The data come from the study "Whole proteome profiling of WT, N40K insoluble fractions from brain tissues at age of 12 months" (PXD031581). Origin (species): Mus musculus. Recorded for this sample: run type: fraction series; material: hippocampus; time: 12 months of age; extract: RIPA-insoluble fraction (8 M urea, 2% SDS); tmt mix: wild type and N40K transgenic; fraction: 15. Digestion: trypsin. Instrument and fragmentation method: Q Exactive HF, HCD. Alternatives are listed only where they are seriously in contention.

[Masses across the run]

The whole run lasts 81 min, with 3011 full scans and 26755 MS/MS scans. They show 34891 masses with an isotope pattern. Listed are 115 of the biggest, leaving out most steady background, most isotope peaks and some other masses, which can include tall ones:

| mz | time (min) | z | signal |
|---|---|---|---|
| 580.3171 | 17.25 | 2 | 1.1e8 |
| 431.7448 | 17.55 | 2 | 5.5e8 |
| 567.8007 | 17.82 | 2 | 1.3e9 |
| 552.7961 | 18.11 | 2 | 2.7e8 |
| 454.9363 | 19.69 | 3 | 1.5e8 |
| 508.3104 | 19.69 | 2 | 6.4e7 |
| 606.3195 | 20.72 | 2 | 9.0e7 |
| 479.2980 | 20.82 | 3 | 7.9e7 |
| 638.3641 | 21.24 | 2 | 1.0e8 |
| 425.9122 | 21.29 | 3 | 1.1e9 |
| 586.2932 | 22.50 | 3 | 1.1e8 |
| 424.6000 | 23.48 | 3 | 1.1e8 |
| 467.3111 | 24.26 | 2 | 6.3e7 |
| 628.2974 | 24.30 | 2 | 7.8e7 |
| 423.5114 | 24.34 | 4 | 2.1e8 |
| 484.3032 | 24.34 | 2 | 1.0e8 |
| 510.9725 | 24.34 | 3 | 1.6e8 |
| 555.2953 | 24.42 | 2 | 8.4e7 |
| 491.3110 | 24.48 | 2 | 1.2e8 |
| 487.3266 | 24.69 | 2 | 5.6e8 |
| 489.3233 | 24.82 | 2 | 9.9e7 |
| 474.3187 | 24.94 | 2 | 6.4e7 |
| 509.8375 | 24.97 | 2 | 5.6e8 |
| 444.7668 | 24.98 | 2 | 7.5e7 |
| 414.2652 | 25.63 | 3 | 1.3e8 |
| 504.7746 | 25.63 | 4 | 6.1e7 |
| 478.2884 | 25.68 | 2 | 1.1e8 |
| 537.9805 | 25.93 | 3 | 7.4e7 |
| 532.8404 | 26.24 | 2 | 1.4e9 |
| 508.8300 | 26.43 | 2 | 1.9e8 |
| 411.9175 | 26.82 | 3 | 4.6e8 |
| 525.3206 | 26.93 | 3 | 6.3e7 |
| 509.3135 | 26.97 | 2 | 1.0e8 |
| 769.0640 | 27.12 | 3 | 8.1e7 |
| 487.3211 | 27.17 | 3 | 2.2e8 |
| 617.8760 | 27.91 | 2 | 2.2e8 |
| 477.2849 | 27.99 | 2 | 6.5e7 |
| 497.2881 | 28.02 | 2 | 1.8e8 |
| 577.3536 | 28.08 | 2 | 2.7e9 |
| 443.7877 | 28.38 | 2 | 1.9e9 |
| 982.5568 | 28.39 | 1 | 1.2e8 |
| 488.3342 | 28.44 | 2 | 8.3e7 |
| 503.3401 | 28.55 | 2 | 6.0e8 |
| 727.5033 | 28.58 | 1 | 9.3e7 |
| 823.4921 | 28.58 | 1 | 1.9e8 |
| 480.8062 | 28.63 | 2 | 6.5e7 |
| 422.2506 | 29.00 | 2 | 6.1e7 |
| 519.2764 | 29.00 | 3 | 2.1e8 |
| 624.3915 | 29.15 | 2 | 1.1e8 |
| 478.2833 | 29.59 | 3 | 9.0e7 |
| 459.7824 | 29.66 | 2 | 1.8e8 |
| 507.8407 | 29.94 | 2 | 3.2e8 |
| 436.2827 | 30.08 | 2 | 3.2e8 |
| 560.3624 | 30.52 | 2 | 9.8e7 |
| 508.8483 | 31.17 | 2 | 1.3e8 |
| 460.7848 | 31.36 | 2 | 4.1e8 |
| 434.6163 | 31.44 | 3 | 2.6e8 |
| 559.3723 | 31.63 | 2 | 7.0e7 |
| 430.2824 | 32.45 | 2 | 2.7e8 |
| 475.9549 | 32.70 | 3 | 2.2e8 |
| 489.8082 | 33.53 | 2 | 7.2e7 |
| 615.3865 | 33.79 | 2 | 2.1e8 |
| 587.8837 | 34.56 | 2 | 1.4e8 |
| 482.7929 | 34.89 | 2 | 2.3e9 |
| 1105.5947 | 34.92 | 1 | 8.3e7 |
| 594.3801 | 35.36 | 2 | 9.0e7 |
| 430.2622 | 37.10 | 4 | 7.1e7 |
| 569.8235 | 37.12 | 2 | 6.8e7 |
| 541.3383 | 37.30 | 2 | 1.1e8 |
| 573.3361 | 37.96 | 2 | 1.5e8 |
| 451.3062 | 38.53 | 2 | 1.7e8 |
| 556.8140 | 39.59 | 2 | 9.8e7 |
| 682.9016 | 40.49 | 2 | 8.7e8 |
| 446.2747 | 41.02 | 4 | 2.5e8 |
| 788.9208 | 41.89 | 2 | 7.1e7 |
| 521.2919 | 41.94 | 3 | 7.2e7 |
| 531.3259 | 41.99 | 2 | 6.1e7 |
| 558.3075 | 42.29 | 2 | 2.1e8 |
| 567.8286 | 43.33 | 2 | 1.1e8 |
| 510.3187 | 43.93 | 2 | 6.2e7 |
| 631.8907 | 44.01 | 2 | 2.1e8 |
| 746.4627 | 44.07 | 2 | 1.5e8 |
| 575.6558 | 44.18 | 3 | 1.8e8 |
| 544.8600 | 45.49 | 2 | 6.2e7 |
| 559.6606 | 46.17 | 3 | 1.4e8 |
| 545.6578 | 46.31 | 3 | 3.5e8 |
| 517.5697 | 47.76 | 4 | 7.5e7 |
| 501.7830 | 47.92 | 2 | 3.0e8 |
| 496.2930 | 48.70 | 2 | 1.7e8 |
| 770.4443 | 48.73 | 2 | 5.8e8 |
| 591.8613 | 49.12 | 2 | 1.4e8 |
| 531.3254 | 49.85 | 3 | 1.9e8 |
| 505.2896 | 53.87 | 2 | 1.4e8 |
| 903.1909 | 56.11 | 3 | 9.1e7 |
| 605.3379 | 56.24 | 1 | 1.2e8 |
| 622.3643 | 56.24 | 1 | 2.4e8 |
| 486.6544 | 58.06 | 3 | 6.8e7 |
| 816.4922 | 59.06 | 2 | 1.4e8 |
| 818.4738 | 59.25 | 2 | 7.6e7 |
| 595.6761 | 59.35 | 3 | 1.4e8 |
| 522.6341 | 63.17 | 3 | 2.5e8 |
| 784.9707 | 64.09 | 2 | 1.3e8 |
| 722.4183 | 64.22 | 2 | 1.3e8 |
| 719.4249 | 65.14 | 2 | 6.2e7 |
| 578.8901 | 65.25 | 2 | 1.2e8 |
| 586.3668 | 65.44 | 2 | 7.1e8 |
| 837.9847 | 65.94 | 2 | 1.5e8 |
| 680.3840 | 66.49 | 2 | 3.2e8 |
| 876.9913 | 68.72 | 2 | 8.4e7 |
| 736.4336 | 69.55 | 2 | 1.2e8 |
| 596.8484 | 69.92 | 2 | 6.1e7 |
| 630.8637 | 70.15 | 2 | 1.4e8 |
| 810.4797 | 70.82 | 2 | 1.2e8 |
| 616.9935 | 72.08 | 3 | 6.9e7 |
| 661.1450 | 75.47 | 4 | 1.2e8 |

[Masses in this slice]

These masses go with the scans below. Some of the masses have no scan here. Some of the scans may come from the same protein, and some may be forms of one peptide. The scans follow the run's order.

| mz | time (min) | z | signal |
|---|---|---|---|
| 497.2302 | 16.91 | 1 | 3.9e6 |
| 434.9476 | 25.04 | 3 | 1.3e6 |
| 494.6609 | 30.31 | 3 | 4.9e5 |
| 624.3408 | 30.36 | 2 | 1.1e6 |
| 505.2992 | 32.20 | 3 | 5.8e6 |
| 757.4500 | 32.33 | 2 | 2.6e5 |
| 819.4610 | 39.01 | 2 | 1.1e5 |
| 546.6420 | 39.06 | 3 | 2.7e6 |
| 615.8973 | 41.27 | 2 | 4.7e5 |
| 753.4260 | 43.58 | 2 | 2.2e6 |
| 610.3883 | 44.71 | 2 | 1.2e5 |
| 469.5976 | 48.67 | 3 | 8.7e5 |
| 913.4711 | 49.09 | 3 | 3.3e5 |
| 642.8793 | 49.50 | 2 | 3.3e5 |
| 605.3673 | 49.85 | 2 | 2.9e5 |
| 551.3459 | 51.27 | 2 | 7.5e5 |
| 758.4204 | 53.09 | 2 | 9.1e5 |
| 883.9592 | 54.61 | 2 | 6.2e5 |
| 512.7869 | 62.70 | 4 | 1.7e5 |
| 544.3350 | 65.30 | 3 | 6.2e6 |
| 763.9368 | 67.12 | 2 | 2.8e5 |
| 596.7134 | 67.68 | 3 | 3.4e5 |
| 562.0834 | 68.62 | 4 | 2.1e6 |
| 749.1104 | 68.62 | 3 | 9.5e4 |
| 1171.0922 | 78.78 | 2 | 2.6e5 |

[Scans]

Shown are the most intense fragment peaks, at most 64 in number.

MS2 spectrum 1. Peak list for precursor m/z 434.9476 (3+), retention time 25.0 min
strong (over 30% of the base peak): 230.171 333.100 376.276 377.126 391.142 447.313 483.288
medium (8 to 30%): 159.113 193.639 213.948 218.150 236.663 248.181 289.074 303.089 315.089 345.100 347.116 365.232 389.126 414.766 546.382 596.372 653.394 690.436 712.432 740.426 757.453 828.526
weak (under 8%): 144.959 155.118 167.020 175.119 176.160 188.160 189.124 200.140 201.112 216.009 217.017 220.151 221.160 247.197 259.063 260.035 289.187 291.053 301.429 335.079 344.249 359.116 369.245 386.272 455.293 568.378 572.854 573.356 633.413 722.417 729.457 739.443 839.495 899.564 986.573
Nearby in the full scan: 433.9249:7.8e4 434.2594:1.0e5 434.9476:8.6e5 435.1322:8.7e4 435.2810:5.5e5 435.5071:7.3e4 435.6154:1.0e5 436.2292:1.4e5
Fragment assignments: 376.276 [y1] | 447.313 [y2] | 546.382 [y3] | 633.413 [y4] | 690.436 [y5] | 386.272 [b1] | 193.639 [b1^2] | 757.453 [b5] | 483.288 [b2-17] | 596.372 [b3-17] | 653.394 [b4-17] | 739.443 [b5-18] | 740.426 [b5-17] | 839.495 [b6-17] | 729.457 [a5] | 230.171 [tag ion]
Match: (tmt)-RNLGSVAK(tmt), 0.99
Source protein: Ras GTPase-activating-like protein IQGAP2 (Iqgap2, Q3UQ44)

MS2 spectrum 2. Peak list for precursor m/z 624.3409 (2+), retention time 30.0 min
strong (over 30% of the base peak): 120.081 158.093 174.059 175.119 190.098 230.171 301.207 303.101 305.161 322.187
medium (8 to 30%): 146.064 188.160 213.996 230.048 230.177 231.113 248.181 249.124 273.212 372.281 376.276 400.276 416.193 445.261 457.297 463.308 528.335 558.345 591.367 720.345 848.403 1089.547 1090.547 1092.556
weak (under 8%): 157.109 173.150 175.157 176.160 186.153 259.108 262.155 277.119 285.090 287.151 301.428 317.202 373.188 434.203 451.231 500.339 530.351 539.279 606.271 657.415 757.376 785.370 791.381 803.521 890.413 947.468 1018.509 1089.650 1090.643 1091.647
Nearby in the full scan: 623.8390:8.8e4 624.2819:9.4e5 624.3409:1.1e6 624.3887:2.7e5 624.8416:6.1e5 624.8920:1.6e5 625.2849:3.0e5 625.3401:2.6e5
Fragment assignments: 376.276 [y1] | 400.276 [b2] | 457.297 [b3] | 558.345 [b4] | 416.193 [y5-17^2] | 372.281 [a2] | 530.351 [a4] | 230.171 [tag ion]
Match: (tmt)-GIGTAY(ph)K(tmt), 0.45 / something else, 0.55
Source protein: Serine/threonine-protein kinase MRCK beta (Cdc42bpb, Q7TT50), if the peptide is right

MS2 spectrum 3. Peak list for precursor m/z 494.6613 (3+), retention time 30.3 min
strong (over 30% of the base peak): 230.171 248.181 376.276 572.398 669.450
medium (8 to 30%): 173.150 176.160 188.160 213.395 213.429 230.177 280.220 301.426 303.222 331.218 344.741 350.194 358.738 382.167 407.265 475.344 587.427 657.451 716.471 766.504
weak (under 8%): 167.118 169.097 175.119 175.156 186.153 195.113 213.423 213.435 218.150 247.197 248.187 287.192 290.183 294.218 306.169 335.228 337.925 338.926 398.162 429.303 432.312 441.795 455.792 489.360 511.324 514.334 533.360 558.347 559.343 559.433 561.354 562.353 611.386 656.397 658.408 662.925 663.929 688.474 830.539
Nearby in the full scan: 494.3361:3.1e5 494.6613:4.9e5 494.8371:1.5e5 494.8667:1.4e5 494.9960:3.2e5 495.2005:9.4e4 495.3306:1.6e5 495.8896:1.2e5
Fragment assignments: 376.276 [y1] | 475.344 [y2] | 572.398 [y3] | 669.450 [y4] | 335.228 [y4^2] | 766.504 [y5] | 587.427 [b1] | 294.218 [b1^2] | 716.471 [b2] | 358.738 [b2^2] | 407.265 [b3^2] | 455.792 [b4^2] | 559.433 [a1] | 688.474 [a2] | 230.171 [tag ion]
Match: (tmt)-K(tmt)EPPPVK(tmt), 0.99
Source protein: EF-hand domain-containing protein 1 (Efhc1, Q9D9T8)

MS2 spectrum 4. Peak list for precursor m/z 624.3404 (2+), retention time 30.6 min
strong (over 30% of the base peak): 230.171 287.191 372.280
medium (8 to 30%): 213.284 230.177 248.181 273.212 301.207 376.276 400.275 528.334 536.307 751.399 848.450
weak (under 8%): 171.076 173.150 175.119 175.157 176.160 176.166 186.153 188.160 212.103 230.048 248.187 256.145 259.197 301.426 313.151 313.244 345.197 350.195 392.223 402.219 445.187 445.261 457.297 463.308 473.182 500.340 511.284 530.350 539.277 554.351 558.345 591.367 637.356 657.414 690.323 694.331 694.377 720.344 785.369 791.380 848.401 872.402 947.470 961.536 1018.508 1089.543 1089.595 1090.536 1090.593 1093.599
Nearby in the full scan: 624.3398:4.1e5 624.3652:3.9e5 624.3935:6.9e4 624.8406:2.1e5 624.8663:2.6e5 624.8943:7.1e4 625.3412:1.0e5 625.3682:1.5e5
Fragment assignments: 376.276 [y1] | 287.191 [b1] | 400.275 [b2] | 457.297 [b3] | 558.345 [b4] | 872.402 [b6] | 259.197 [a1] | 372.280 [a2] | 530.350 [a4] | 230.171 [tag ion]
Match: (tmt)-GIGTAY(ph)K(tmt), 0.90
Source protein: Serine/threonine-protein kinase MRCK beta (Cdc42bpb, Q7TT50)

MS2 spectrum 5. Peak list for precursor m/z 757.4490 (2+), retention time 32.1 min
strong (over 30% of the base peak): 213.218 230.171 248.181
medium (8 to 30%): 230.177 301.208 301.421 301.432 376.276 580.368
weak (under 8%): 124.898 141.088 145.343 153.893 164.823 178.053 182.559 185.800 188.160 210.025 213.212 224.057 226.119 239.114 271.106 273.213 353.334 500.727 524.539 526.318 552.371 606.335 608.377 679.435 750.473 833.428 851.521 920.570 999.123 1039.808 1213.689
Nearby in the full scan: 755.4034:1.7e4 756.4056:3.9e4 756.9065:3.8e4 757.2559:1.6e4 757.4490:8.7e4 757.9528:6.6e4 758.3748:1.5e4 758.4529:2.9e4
Fragment assignments: 376.276 [y1] | 580.368 [y3] | 679.435 [y4] | 750.473 [y5] | 851.521 [y6] | 1213.689 [y9] | 301.208 [b1] | 526.318 [b3] | 273.213 [a1] | 230.171 [tag ion]
Match: (tmt)-APQHTAVGFK(tmt), 0.99
Source protein: 26S proteasome non-ATPase regulatory subunit 3 (Psmd3, P14685)

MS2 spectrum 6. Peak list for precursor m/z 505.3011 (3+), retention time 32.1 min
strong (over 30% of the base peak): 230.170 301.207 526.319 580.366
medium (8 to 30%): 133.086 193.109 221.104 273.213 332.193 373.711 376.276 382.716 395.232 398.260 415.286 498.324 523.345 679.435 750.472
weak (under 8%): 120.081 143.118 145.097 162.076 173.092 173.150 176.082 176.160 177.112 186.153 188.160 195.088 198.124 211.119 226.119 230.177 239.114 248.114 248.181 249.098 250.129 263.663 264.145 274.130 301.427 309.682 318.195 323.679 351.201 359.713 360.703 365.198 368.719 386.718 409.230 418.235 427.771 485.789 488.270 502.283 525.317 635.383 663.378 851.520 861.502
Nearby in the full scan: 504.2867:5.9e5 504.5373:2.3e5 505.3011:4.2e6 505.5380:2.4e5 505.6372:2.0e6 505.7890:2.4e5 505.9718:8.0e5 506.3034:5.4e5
The same neutral mass as scan 5, in a different charge state and at about the same time. The peaks in common include that scan's b1, b3, y1, y3, y4, y5 and y6.
Fragment assignments: 376.276 [y1] | 523.345 [y2] | 580.366 [y3] | 679.435 [y4] | 750.472 [y5] | 851.520 [y6] | 301.207 [b1] | 398.260 [b2] | 526.319 [b3] | 663.378 [b4] | 332.193 [b4^2] | 382.716 [b5^2] | 418.235 [b6^2] | 485.789 [y7-18^2] | 323.679 [b4-17^2] | 373.711 [b5-18^2] | 409.230 [b6-18^2] | 273.213 [a1] | 498.324 [a3] | 635.383 [a4] | 145.097 [int TA-28] | 173.092 [int TA] | 198.124 [int PQ-28] | 211.119 [int HT-28] | 221.104 [int HT-18] | 226.119 [int PQ] | 239.114 [int HT] | 120.081 [imm. F] | 230.170 [tag ion]
Match: (tmt)-APQHTAVGFK(tmt), 0.99
Source protein: 26S proteasome non-ATPase regulatory subunit 3 (Psmd3, P14685)

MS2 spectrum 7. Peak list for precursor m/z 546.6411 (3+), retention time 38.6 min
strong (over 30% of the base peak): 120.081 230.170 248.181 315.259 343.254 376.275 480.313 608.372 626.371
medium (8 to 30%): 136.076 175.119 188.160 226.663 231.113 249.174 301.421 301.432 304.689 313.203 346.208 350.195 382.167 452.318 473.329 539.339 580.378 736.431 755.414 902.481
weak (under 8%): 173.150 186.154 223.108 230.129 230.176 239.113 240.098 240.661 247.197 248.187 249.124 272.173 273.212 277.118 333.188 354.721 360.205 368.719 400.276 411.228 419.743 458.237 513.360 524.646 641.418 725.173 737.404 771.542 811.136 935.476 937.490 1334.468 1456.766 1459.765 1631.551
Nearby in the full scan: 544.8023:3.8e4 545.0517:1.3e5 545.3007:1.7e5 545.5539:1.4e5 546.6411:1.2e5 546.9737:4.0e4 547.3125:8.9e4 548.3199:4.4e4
Fragment assignments: 376.275 [y1] | 539.339 [y2] | 626.371 [y3] | 755.414 [y4] | 902.481 [y5] | 343.254 [b1] | 480.313 [b2] | 240.661 [b2^2] | 608.372 [b3] | 304.689 [b3^2] | 736.431 [b4] | 368.719 [b4^2] | 737.404 [y4-18] | 360.205 [b4-17^2] | 315.259 [a1] | 452.318 [a2] | 580.378 [a3] | 249.124 [int FE-28] | 277.118 [int FE] | 120.081 [imm. F] | 136.076 [imm. Y] | 230.170 [tag ion]
Match: (tmt)-LHQQFESYK(tmt), 0.99
Source protein: Regulating synaptic membrane exocytosis 1 (Rims1, F6VBV0)

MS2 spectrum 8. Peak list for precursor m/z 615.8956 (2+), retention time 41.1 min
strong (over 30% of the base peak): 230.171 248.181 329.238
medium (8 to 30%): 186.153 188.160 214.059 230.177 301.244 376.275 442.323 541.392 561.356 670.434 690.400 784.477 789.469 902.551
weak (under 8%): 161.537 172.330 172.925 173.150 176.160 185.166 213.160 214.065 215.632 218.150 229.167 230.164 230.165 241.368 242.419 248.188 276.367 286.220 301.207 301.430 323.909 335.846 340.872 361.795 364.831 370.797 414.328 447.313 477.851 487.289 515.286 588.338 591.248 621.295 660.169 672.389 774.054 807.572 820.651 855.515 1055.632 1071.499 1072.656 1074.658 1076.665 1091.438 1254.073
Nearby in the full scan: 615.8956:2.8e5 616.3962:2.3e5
Fragment assignments: 376.275 [y1] | 447.313 [y2] | 561.356 [y3] | 690.400 [y4] | 789.469 [y5] | 902.551 [y6] | 329.238 [b1] | 442.323 [b2] | 541.392 [b3] | 670.434 [b4] | 784.477 [b5] | 855.515 [b6] | 672.389 [y4-18] | 301.244 [a1] | 414.328 [a2] | 185.166 [int LV-28] | 213.160 [int LV] | 230.171 [tag ion]
Match: (tmt)-VLVENAK(tmt), 0.99
Source protein: EF-hand domain-containing protein 1 (Efhc1, Q9D9T8)

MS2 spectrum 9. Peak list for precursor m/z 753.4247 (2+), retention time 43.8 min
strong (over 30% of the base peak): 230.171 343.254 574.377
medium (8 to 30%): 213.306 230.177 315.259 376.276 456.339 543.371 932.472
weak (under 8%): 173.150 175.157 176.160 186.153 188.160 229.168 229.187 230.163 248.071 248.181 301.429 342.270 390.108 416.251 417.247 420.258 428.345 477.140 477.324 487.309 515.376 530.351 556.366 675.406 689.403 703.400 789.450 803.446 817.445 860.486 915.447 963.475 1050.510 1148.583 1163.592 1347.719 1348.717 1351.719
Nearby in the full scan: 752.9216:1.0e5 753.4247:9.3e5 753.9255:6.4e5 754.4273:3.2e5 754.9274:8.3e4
Fragment assignments: 376.276 [y1] | 477.324 [y2] | 574.377 [y3] | 689.403 [y4] | 803.446 [y5] | 963.475 [y6] | 1050.510 [y7] | 1163.592 [y8] | 343.254 [b1] | 456.339 [b2] | 543.371 [b3] | 703.400 [b4] | 817.445 [b5] | 932.472 [b6] | 556.366 [y3-18] | 915.447 [b6-17] | 315.259 [a1] | 428.345 [a2] | 515.376 [a3] | 675.406 [a4] | 789.450 [a5] | 248.071 [int SC(cam)] | 390.108 [int C(cam)ND] | 477.140 [int SC(cam)ND] | 230.171 [tag ion]
Match: (tmt)-ILSC(cam)NDPTK(tmt), 0.99
Source protein: TBC1 domain family member 24 (Tbc1d24, Q3UUG6)

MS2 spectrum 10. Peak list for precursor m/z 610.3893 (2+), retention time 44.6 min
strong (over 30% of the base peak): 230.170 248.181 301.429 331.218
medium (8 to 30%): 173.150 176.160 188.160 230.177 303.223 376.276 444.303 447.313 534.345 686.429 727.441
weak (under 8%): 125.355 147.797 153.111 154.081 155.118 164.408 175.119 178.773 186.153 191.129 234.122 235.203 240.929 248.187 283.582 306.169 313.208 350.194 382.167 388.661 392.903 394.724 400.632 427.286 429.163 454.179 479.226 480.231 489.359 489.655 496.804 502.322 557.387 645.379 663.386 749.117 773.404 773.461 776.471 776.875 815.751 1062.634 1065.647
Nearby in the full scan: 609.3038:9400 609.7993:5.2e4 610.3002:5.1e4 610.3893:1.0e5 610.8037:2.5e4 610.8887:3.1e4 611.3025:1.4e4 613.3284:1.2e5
Fragment assignments: 376.276 [y1] | 447.313 [y2] | 534.345 [y3] | 663.386 [y4] | 776.471 [y5] | 331.218 [b1] | 444.303 [b2] | 557.387 [b3] | 686.429 [b4] | 773.461 [b5] | 645.379 [y4-18] | 303.223 [a1] | 230.170 [tag ion]
Match: (tmt)-TILESAK(tmt), 0.99
Source protein: Protocadherin gamma B7 (Pcdhgb7, Q91XX3)

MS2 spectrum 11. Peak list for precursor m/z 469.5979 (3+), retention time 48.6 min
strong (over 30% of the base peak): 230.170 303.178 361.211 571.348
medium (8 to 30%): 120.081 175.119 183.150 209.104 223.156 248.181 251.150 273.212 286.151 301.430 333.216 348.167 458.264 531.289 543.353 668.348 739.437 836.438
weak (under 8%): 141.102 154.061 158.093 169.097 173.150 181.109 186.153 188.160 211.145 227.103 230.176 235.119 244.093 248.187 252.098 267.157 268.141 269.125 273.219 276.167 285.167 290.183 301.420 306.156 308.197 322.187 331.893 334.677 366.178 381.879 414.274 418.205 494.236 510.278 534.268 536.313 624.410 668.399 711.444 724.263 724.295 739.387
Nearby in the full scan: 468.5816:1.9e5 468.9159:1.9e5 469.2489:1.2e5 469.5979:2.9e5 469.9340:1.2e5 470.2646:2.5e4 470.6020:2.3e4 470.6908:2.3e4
Fragment assignments: 175.119 [y1] | 303.178 [y2] | 418.205 [y3] | 531.289 [y4] | 668.348 [y5] | 334.677 [y5^2] | 739.387 [y6] | 836.438 [y7] | 361.211 [b1] | 458.264 [b2] | 571.348 [b3] | 668.399 [b4] | 739.437 [b5] | 158.093 [y1-17] | 285.167 [y2-18] | 286.151 [y2-17] | 333.216 [a1] | 543.353 [a3] | 711.444 [a5] | 141.102 [int PA-28] | 169.097 [int PA] | 181.109 [int AH-28] | 183.150 [int PL-28] | 209.104 [int AH] | 211.145 [int PL] | 223.156 [int HL-28] | 244.093 [int DQ] | 251.150 [int HL] | 306.156 [int PAH] | 308.197 [int PLP] | 322.187 [int AHL] | 366.178 [int HLD] | 494.236 [int HLDQ] | 534.268 [int PAHLD] | 230.170 [tag ion]
Match: (tmt)-MPLPAHLDQR, 0.99
Source protein: Kelch domain-containing protein 7A (Klhdc7a, A2APT9)

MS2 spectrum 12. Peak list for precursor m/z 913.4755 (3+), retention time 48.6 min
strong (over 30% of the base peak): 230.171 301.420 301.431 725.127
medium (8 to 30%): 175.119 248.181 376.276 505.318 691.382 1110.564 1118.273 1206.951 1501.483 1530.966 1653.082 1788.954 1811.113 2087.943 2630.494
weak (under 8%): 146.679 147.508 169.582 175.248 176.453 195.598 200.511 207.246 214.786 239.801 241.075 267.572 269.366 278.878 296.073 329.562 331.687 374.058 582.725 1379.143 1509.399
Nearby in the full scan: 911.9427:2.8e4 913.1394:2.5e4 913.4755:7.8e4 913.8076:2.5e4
Fragment assignments: no ion series assigned
Match: not identified

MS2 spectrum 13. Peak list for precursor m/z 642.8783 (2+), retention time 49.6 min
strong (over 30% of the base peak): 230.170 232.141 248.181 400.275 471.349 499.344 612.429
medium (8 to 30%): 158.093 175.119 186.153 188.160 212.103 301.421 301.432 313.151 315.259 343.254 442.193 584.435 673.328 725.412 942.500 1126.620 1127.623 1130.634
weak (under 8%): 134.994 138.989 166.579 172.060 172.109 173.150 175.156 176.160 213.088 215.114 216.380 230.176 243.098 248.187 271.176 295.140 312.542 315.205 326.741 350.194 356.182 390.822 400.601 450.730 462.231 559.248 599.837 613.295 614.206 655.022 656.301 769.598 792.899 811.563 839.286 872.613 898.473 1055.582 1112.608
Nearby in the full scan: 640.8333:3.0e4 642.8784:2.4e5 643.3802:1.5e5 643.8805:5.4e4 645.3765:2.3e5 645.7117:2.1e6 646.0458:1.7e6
Fragment assignments: 175.119 [y1] | 232.141 [y2] | 462.231 [y4] | 673.328 [y6] | 942.500 [y9] | 343.254 [b1] | 400.275 [b2] | 499.344 [b3] | 612.429 [b4] | 158.093 [y1-17] | 215.114 [y2-17] | 559.248 [y5-17] | 656.301 [y6-17] | 315.259 [a1] | 471.349 [a3] | 584.435 [a4] | 212.103 [int PN] | 295.140 [int PNT-18] | 313.151 [int PNT] | 442.193 [int PNTE] | 230.170 [tag ion]
Match: (tmt)-LGVIPNTEGR, 0.99
Source protein: NADPH:adrenodoxin oxidoreductase, mitochondrial (Fdxr, Q61578)

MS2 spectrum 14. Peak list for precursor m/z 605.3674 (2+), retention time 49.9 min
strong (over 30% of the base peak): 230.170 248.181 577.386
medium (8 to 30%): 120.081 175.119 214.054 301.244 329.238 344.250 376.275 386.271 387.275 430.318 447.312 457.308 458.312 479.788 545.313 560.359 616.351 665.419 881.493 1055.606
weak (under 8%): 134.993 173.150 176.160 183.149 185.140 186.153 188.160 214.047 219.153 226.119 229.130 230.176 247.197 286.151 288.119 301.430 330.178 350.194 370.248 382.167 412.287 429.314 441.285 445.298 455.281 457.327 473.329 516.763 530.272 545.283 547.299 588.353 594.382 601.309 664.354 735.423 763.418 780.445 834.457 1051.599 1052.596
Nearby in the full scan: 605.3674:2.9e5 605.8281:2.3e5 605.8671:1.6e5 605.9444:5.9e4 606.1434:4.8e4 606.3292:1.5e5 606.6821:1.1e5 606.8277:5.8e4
Fragment assignments: 376.275 [y1] | 447.312 [y2] | 594.382 [y3] | 665.419 [y4] | 780.445 [y5] | 881.493 [y6] | 329.238 [b1] | 545.313 [b3] | 616.351 [b4] | 763.418 [b5] | 834.457 [b6] | 301.244 [a1] | 588.353 [a4] | 735.423 [a5] | 288.119 [int TDA] | 120.081 [imm. F] | 230.170 [tag ion]
Match: (tmt)-VTDAFAK(tmt), 0.99
Source protein: Aftiphilin (Aftph, Q80WT5)

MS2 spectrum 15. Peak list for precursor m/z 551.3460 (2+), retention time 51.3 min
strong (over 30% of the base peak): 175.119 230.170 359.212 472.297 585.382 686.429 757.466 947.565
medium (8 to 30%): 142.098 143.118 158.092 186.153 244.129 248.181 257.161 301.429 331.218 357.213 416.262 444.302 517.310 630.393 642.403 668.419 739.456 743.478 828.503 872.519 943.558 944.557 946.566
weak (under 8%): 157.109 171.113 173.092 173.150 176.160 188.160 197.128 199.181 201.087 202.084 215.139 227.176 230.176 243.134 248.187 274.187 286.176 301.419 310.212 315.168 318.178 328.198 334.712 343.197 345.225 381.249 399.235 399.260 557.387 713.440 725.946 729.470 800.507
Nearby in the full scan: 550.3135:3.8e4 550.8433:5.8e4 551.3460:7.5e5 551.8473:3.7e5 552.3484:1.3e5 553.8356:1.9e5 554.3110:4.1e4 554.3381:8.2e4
Fragment assignments: 175.119 [y1] | 274.187 [y2] | 345.225 [y3] | 416.262 [y4] | 517.310 [y5] | 630.393 [y6] | 743.478 [y7] | 359.212 [b1] | 472.297 [b2] | 585.382 [b3] | 686.429 [b4] | 757.466 [b5] | 828.503 [b6] | 157.109 [y1-18] | 158.092 [y1-17] | 257.161 [y2-17] | 328.198 [y3-17] | 399.235 [y4-17] | 668.419 [b4-18] | 739.456 [b5-18] | 331.218 [a1] | 444.302 [a2] | 557.387 [a3] | 729.470 [a5] | 800.507 [a6] | 143.118 [int AV-28] | 171.113 [int AV] | 173.092 [int TA] | 197.128 [int LT-18] | 199.181 [int LL-28] | 215.139 [int LT] | 227.176 [int LL] | 244.129 [int TAA] | 286.176 [int LTA] | 343.197 [int TAAV] | 357.213 [int LTAA] | 399.260 [int LLTA] | 230.170 [tag ion]
Match: (tmt)-ELLTAAVR, 0.99
Source protein: HECT domain E3 ubiquitin protein ligase 4 (Hectd4, E9Q2E4)

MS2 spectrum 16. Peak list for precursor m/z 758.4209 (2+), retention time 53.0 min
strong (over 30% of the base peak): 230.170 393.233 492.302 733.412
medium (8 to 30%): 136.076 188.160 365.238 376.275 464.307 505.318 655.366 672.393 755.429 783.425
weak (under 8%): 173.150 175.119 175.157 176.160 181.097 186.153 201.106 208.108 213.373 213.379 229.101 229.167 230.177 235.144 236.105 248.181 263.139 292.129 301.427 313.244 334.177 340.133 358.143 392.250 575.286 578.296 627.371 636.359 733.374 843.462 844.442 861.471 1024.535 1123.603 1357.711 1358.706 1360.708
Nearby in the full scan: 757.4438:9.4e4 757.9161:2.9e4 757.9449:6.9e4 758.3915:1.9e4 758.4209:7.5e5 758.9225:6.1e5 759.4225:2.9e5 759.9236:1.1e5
Fragment assignments: 376.275 [y1] | 505.318 [y2] | 636.359 [y3] | 733.412 [y4] | 861.471 [y5] | 1024.535 [y6] | 1123.603 [y7] | 393.233 [b1] | 492.302 [b2] | 655.366 [b3] | 783.425 [b4] | 843.462 [y5-18] | 844.442 [y5-17] | 365.238 [a1] | 464.307 [a2] | 627.371 [a3] | 755.429 [a4] | 201.106 [int PM-28] | 229.101 [int PM] | 235.144 [int VY-28] | 263.139 [int VY] | 292.129 [int YQ] | 340.133 [int PME-18] | 358.143 [int PME] | 136.076 [imm. Y] | 230.170 [tag ion]
Match: (tmt)-YVYQPMEK(tmt), 0.99
Source protein: Coatomer subunit delta (Arcn1, Q5XJY5)

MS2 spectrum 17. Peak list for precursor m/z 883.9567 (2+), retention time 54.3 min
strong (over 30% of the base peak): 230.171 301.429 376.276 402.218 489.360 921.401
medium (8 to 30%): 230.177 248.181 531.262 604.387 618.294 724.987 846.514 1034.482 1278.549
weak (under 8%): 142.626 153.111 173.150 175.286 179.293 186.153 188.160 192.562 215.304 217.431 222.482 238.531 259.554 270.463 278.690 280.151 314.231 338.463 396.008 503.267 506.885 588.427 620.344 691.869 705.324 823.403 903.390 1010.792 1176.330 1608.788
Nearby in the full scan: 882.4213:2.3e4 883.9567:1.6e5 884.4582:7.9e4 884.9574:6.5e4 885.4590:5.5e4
Fragment assignments: 376.276 [y1] | 489.360 [y2] | 604.387 [y3] | 846.514 [y5] | 402.218 [b2] | 531.262 [b3] | 618.294 [b4] | 705.324 [b5] | 921.401 [b7] | 1034.482 [b8] | 1278.549 [b10] | 903.390 [b7-18] | 503.267 [a3] | 230.171 [tag ion]
Match: (tmt)-GDESSTDLEDLK(tmt), 0.99
Source protein: Spire type actin nucleation factor 1 (Spire1, A0A5H1ZRL1)

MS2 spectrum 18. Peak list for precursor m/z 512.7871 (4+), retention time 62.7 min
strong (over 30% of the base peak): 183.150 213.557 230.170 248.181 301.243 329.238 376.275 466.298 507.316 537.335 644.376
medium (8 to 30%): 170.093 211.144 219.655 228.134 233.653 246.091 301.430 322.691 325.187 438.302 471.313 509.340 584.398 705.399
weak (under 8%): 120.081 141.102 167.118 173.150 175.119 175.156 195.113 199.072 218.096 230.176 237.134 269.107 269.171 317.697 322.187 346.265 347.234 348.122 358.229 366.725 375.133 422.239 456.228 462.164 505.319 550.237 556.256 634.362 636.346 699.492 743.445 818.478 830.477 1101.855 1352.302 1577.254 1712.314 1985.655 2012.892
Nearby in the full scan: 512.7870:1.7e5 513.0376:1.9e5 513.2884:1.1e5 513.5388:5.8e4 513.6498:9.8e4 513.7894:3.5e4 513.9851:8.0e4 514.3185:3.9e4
Fragment assignments: 376.275 [y1] | 507.316 [y2] | 644.376 [y3] | 322.691 [y3^2] | 743.445 [y4] | 830.477 [y5] | 329.238 [b1] | 466.298 [b2] | 233.653 [b2^2] | 537.335 [b3] | 269.171 [b3^2] | 317.697 [b4^2] | 301.243 [a1] | 438.302 [a2] | 509.340 [a3] | 167.118 [int PP-28] | 183.150 [int PI-28] | 195.113 [int PP] | 211.144 [int PI] | 218.096 [int NM-28] | 228.134 [int IN] | 237.134 [int VH] | 246.091 [int NM] | 269.107 [int HM] | 325.187 [int PIN] | 348.122 [int MES] | 375.133 [int NME] | 422.239 [int PPIN] | 456.228 [int PINM] | 462.164 [int NMES] | 230.170 [tag ion]
Match: (tmt)-VHAPPINMESVHMK(tmt), 0.99
Source protein: Coatomer subunit delta (Arcn1, Q5XJY5)
Likely interfering peptide: (tmt)-QLLHLAEEK(tmt) [z=3] - 471.313 [b2] | 505.319 [y2] | 584.398 [b3] | 634.362 [y3] | 705.399 [y4] | 818.478 [y5]

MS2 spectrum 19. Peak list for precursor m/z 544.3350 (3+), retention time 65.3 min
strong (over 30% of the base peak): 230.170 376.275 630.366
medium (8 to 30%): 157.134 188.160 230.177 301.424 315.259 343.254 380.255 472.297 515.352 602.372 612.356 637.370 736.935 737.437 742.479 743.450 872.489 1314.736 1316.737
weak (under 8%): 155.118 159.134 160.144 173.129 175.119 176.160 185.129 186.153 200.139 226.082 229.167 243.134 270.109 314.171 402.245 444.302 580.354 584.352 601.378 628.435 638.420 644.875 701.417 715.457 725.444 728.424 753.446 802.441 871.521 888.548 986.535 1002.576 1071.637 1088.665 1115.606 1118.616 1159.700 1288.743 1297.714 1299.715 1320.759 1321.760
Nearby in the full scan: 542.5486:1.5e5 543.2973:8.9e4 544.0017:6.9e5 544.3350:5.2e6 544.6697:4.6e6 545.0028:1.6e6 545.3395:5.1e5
Fragment assignments: 376.275 [y1] | 380.255 [y4^2] | 888.548 [y5] | 1088.665 [y7] | 1159.700 [y8] | 580.354 [y8^2] | 1288.743 [y9] | 644.875 [y9^2] | 343.254 [b1] | 472.297 [b2] | 630.366 [b4] | 743.450 [b5] | 872.489 [b6] | 986.535 [b7] | 515.352 [y2-17] | 628.435 [y3-17] | 742.479 [y4-17] | 871.521 [y5-17] | 1071.637 [y7-17] | 612.356 [b4-18] | 725.444 [b5-18] | 315.259 [a1] | 444.302 [a2] | 602.372 [a4] | 715.457 [a5] | 243.134 [int IE] | 230.170 [tag ion]
Match: (tmt)-LEASIENLRK(tmt), 0.99
Source protein: Ras GTPase-activating-like protein IQGAP2 (Iqgap2, Q3UQ44)

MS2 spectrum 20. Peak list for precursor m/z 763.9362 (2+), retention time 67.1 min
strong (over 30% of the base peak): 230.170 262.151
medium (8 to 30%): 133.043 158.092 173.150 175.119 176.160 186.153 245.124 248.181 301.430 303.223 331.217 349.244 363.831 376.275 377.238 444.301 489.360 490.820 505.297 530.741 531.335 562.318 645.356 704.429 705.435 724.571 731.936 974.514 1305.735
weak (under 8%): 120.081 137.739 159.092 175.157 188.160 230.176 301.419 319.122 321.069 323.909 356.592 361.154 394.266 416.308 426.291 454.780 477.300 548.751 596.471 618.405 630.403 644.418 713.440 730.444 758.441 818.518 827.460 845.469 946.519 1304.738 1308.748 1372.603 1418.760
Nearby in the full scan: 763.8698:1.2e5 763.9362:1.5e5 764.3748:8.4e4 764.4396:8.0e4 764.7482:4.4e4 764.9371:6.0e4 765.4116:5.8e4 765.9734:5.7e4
Fragment assignments: 376.275 [y1] | 489.360 [y2] | 618.405 [y3] | 705.435 [y4] | 818.518 [y5] | 377.238 [b1] | 505.297 [b2] | 562.318 [b3] | 645.356 [b4-64] | 758.441 [b5-64] | 845.469 [b6-64] | 974.514 [b7-64] | 349.244 [a1] | 477.300 [a2] | 731.936 [precursor-64^2] | 120.081 [imm. F] | 230.170 [tag ion]
Match: (tmt)-FQGM(ox)ISELK(tmt), 0.99
Source protein: Collagen alpha-1(XVIII) chain (Col18a1, P39061)

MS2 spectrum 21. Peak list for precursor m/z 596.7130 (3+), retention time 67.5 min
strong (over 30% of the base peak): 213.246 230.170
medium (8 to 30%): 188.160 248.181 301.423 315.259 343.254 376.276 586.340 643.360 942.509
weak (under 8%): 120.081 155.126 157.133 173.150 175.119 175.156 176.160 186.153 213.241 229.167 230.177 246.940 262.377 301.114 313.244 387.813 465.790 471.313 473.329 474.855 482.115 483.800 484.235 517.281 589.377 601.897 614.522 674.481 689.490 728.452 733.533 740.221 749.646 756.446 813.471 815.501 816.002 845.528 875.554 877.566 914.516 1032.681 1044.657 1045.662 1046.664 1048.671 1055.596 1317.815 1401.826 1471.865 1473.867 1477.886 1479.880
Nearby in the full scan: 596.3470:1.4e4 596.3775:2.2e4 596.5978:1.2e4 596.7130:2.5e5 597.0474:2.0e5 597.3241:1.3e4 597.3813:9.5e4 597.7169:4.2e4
Fragment assignments: 376.276 [y1] | 733.533 [y2] | 1032.681 [y5] | 601.897 [y7^2] | 1317.815 [y8] | 343.254 [b1] | 471.313 [b2] | 586.340 [b3] | 643.360 [b4] | 756.446 [b5] | 813.471 [b6] | 942.509 [b7] | 1055.596 [b8] | 315.259 [a1] | 728.452 [a5] | 914.516 [a7] | 301.114 [int QDG] | 230.170 [tag ion]
Match: (tmt)-IQDGLGELK(tmt)K(tmt), 0.99
Source protein: Cullin-1 (Cul1, Q9WTX6)

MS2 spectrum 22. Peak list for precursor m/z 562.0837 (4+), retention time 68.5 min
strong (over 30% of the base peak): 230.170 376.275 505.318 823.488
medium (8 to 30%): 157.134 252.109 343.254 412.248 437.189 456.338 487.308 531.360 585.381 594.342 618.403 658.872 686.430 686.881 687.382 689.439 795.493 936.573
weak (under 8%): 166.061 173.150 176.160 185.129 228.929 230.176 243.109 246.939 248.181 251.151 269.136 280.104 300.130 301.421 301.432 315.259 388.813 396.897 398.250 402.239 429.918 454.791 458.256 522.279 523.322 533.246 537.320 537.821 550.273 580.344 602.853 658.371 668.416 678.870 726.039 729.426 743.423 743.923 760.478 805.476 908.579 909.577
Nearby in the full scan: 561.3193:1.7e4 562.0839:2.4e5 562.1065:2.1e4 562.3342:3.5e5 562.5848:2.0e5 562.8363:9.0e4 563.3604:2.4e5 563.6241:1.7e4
Fragment assignments: 376.275 [y1] | 505.318 [y2] | 618.403 [y3] | 689.439 [y4] | 760.478 [y5] | 343.254 [b1] | 456.338 [b2] | 585.381 [b3] | 686.430 [b4] | 823.488 [b5] | 412.248 [b5^2] | 936.573 [b6] | 537.320 [b7^2] | 594.342 [b8^2] | 658.371 [b9^2] | 686.881 [b10^2] | 458.256 [b10^3] | 743.423 [b11^2] | 487.308 [y2-18] | 668.416 [b4-18] | 805.476 [b5-18] | 315.259 [a1] | 795.493 [a5] | 908.579 [a6] | 157.134 [int LA-28] | 185.129 [int LA] | 243.109 [int NQ] | 251.151 [int HI] | 252.109 [int HN] | 300.130 [int NQG] | 437.189 [int HNQG] | 230.170 [tag ion] | 537.821 [b7^2 iso1] | 658.872 [b9^2 iso1] | 687.382 [b10^2 iso1] | 743.923 [b11^2 iso1]
Match: (tmt)-LLETHIHNQGLAAIEK(tmt), 0.99
Source protein: Cullin-1 (Cul1, Q9WTX6)

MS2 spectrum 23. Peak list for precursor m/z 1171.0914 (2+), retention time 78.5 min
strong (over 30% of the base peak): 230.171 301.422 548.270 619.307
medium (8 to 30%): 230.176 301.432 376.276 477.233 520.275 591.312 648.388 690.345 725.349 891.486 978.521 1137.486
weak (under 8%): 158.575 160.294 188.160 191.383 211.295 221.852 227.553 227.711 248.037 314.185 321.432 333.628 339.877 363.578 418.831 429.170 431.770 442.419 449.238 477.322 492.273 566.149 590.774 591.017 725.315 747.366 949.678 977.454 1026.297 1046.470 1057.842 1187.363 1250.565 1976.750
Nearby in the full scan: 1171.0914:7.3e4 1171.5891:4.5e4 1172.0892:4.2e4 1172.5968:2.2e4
Fragment assignments: 376.276 [y1] | 477.322 [y2] | 648.388 [y4] | 891.486 [y6] | 978.521 [y7] | 477.233 [b2] | 548.270 [b3] | 619.307 [b4] | 690.345 [b5] | 747.366 [b6] | 977.454 [b8] | 1137.486 [b9] | 1250.565 [b10] | 449.238 [a2] | 520.275 [a3] | 591.312 [a4] | 230.171 [tag ion]
Match: (tmt)-SC(cam)AAAGTEC(cam)LISGWGNTK(tmt), 0.99
Source protein: Trypsin (P00761, Sus scrofa), a common contaminant

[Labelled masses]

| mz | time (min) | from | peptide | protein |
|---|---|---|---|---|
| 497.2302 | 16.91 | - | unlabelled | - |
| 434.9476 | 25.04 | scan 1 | (tmt)-RNLGSVAK(tmt) | Iqgap2 |
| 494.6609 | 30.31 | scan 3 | (tmt)-K(tmt)EPPPVK(tmt) | Efhc1 |
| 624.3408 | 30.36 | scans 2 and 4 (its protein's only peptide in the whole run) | (tmt)-GIGTAY(ph)K(tmt) | Cdc42bpb (rests on one peptide) |
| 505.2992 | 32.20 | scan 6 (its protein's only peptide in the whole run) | (tmt)-APQHTAVGFK(tmt) | Psmd3 (rests on one peptide) |
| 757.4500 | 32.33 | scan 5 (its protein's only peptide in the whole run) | (tmt)-APQHTAVGFK(tmt) | Psmd3 (rests on one peptide) |
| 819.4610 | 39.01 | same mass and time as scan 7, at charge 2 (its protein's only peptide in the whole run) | (tmt)-LHQQFESYK(tmt) | Rims1 (rests on one peptide) |
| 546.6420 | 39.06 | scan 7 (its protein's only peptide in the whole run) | (tmt)-LHQQFESYK(tmt) | Rims1 (rests on one peptide) |
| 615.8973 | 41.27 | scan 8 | (tmt)-VLVENAK(tmt) | Efhc1 |
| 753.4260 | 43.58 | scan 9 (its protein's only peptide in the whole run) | (tmt)-ILSC(cam)NDPTK(tmt) | Tbc1d24 (rests on one peptide) |
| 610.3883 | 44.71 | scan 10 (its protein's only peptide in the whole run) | (tmt)-TILESAK(tmt) | Pcdhgb7 (rests on one peptide) |
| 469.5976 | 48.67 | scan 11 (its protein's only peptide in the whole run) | (tmt)-MPLPAHLDQR | Klhdc7a (rests on one peptide) |
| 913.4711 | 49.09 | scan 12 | unlabelled | - |
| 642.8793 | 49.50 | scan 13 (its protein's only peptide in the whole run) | (tmt)-LGVIPNTEGR | Fdxr (rests on one peptide) |
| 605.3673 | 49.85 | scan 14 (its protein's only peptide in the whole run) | (tmt)-VTDAFAK(tmt) | Aftph (rests on one peptide) |
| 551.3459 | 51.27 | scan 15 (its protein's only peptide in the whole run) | (tmt)-ELLTAAVR | Hectd4 (rests on one peptide) |
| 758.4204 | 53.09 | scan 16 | (tmt)-YVYQPMEK(tmt) | Arcn1 |
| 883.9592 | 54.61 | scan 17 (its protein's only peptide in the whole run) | (tmt)-GDESSTDLEDLK(tmt) | Spire1 (rests on one peptide) |
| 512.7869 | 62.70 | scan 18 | (tmt)-VHAPPINMESVHMK(tmt) | Arcn1 |
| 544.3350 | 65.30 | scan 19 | (tmt)-LEASIENLRK(tmt) | Iqgap2 |
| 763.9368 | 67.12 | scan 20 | (tmt)-FQGM(ox)ISELK(tmt) | Col18a1 |
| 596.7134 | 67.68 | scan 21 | (tmt)-IQDGLGELK(tmt)K(tmt) | Cul1 |
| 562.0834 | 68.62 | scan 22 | (tmt)-LLETHIHNQGLAAIEK(tmt) | Cul1 |
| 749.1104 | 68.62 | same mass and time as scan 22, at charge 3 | (tmt)-LLETHIHNQGLAAIEK(tmt) | Cul1 |
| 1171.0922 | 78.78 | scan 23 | (tmt)-SC(cam)AAAGTEC(cam)LISGWGNTK(tmt) | Trypsin (P00761) of Sus scrofa, a contaminant |

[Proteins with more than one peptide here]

- Scans 1 and 19: 2 peptides of Ras GTPase-activating-like protein IQGAP2 (Iqgap2, Q3UQ44). These scans cover residues 1044-1053 and 1136-1143 of its 1575 residues.
- Scans 3 and 8: 2 peptides of EF-hand domain-containing protein 1 (Efhc1, Q9D9T8). These scans cover residues 300-306 and 372-378 of its 648 residues.
- Scans 16 and 18: 2 peptides of Coatomer subunit delta (Arcn1, Q5XJY5). These scans cover residues 56-63 and 264-277 of its 511 residues.
- Scans 21 and 22: 2 peptides of Cullin-1 (Cul1, Q9WTX6). These scans cover residues 329-354 of its 776 residues.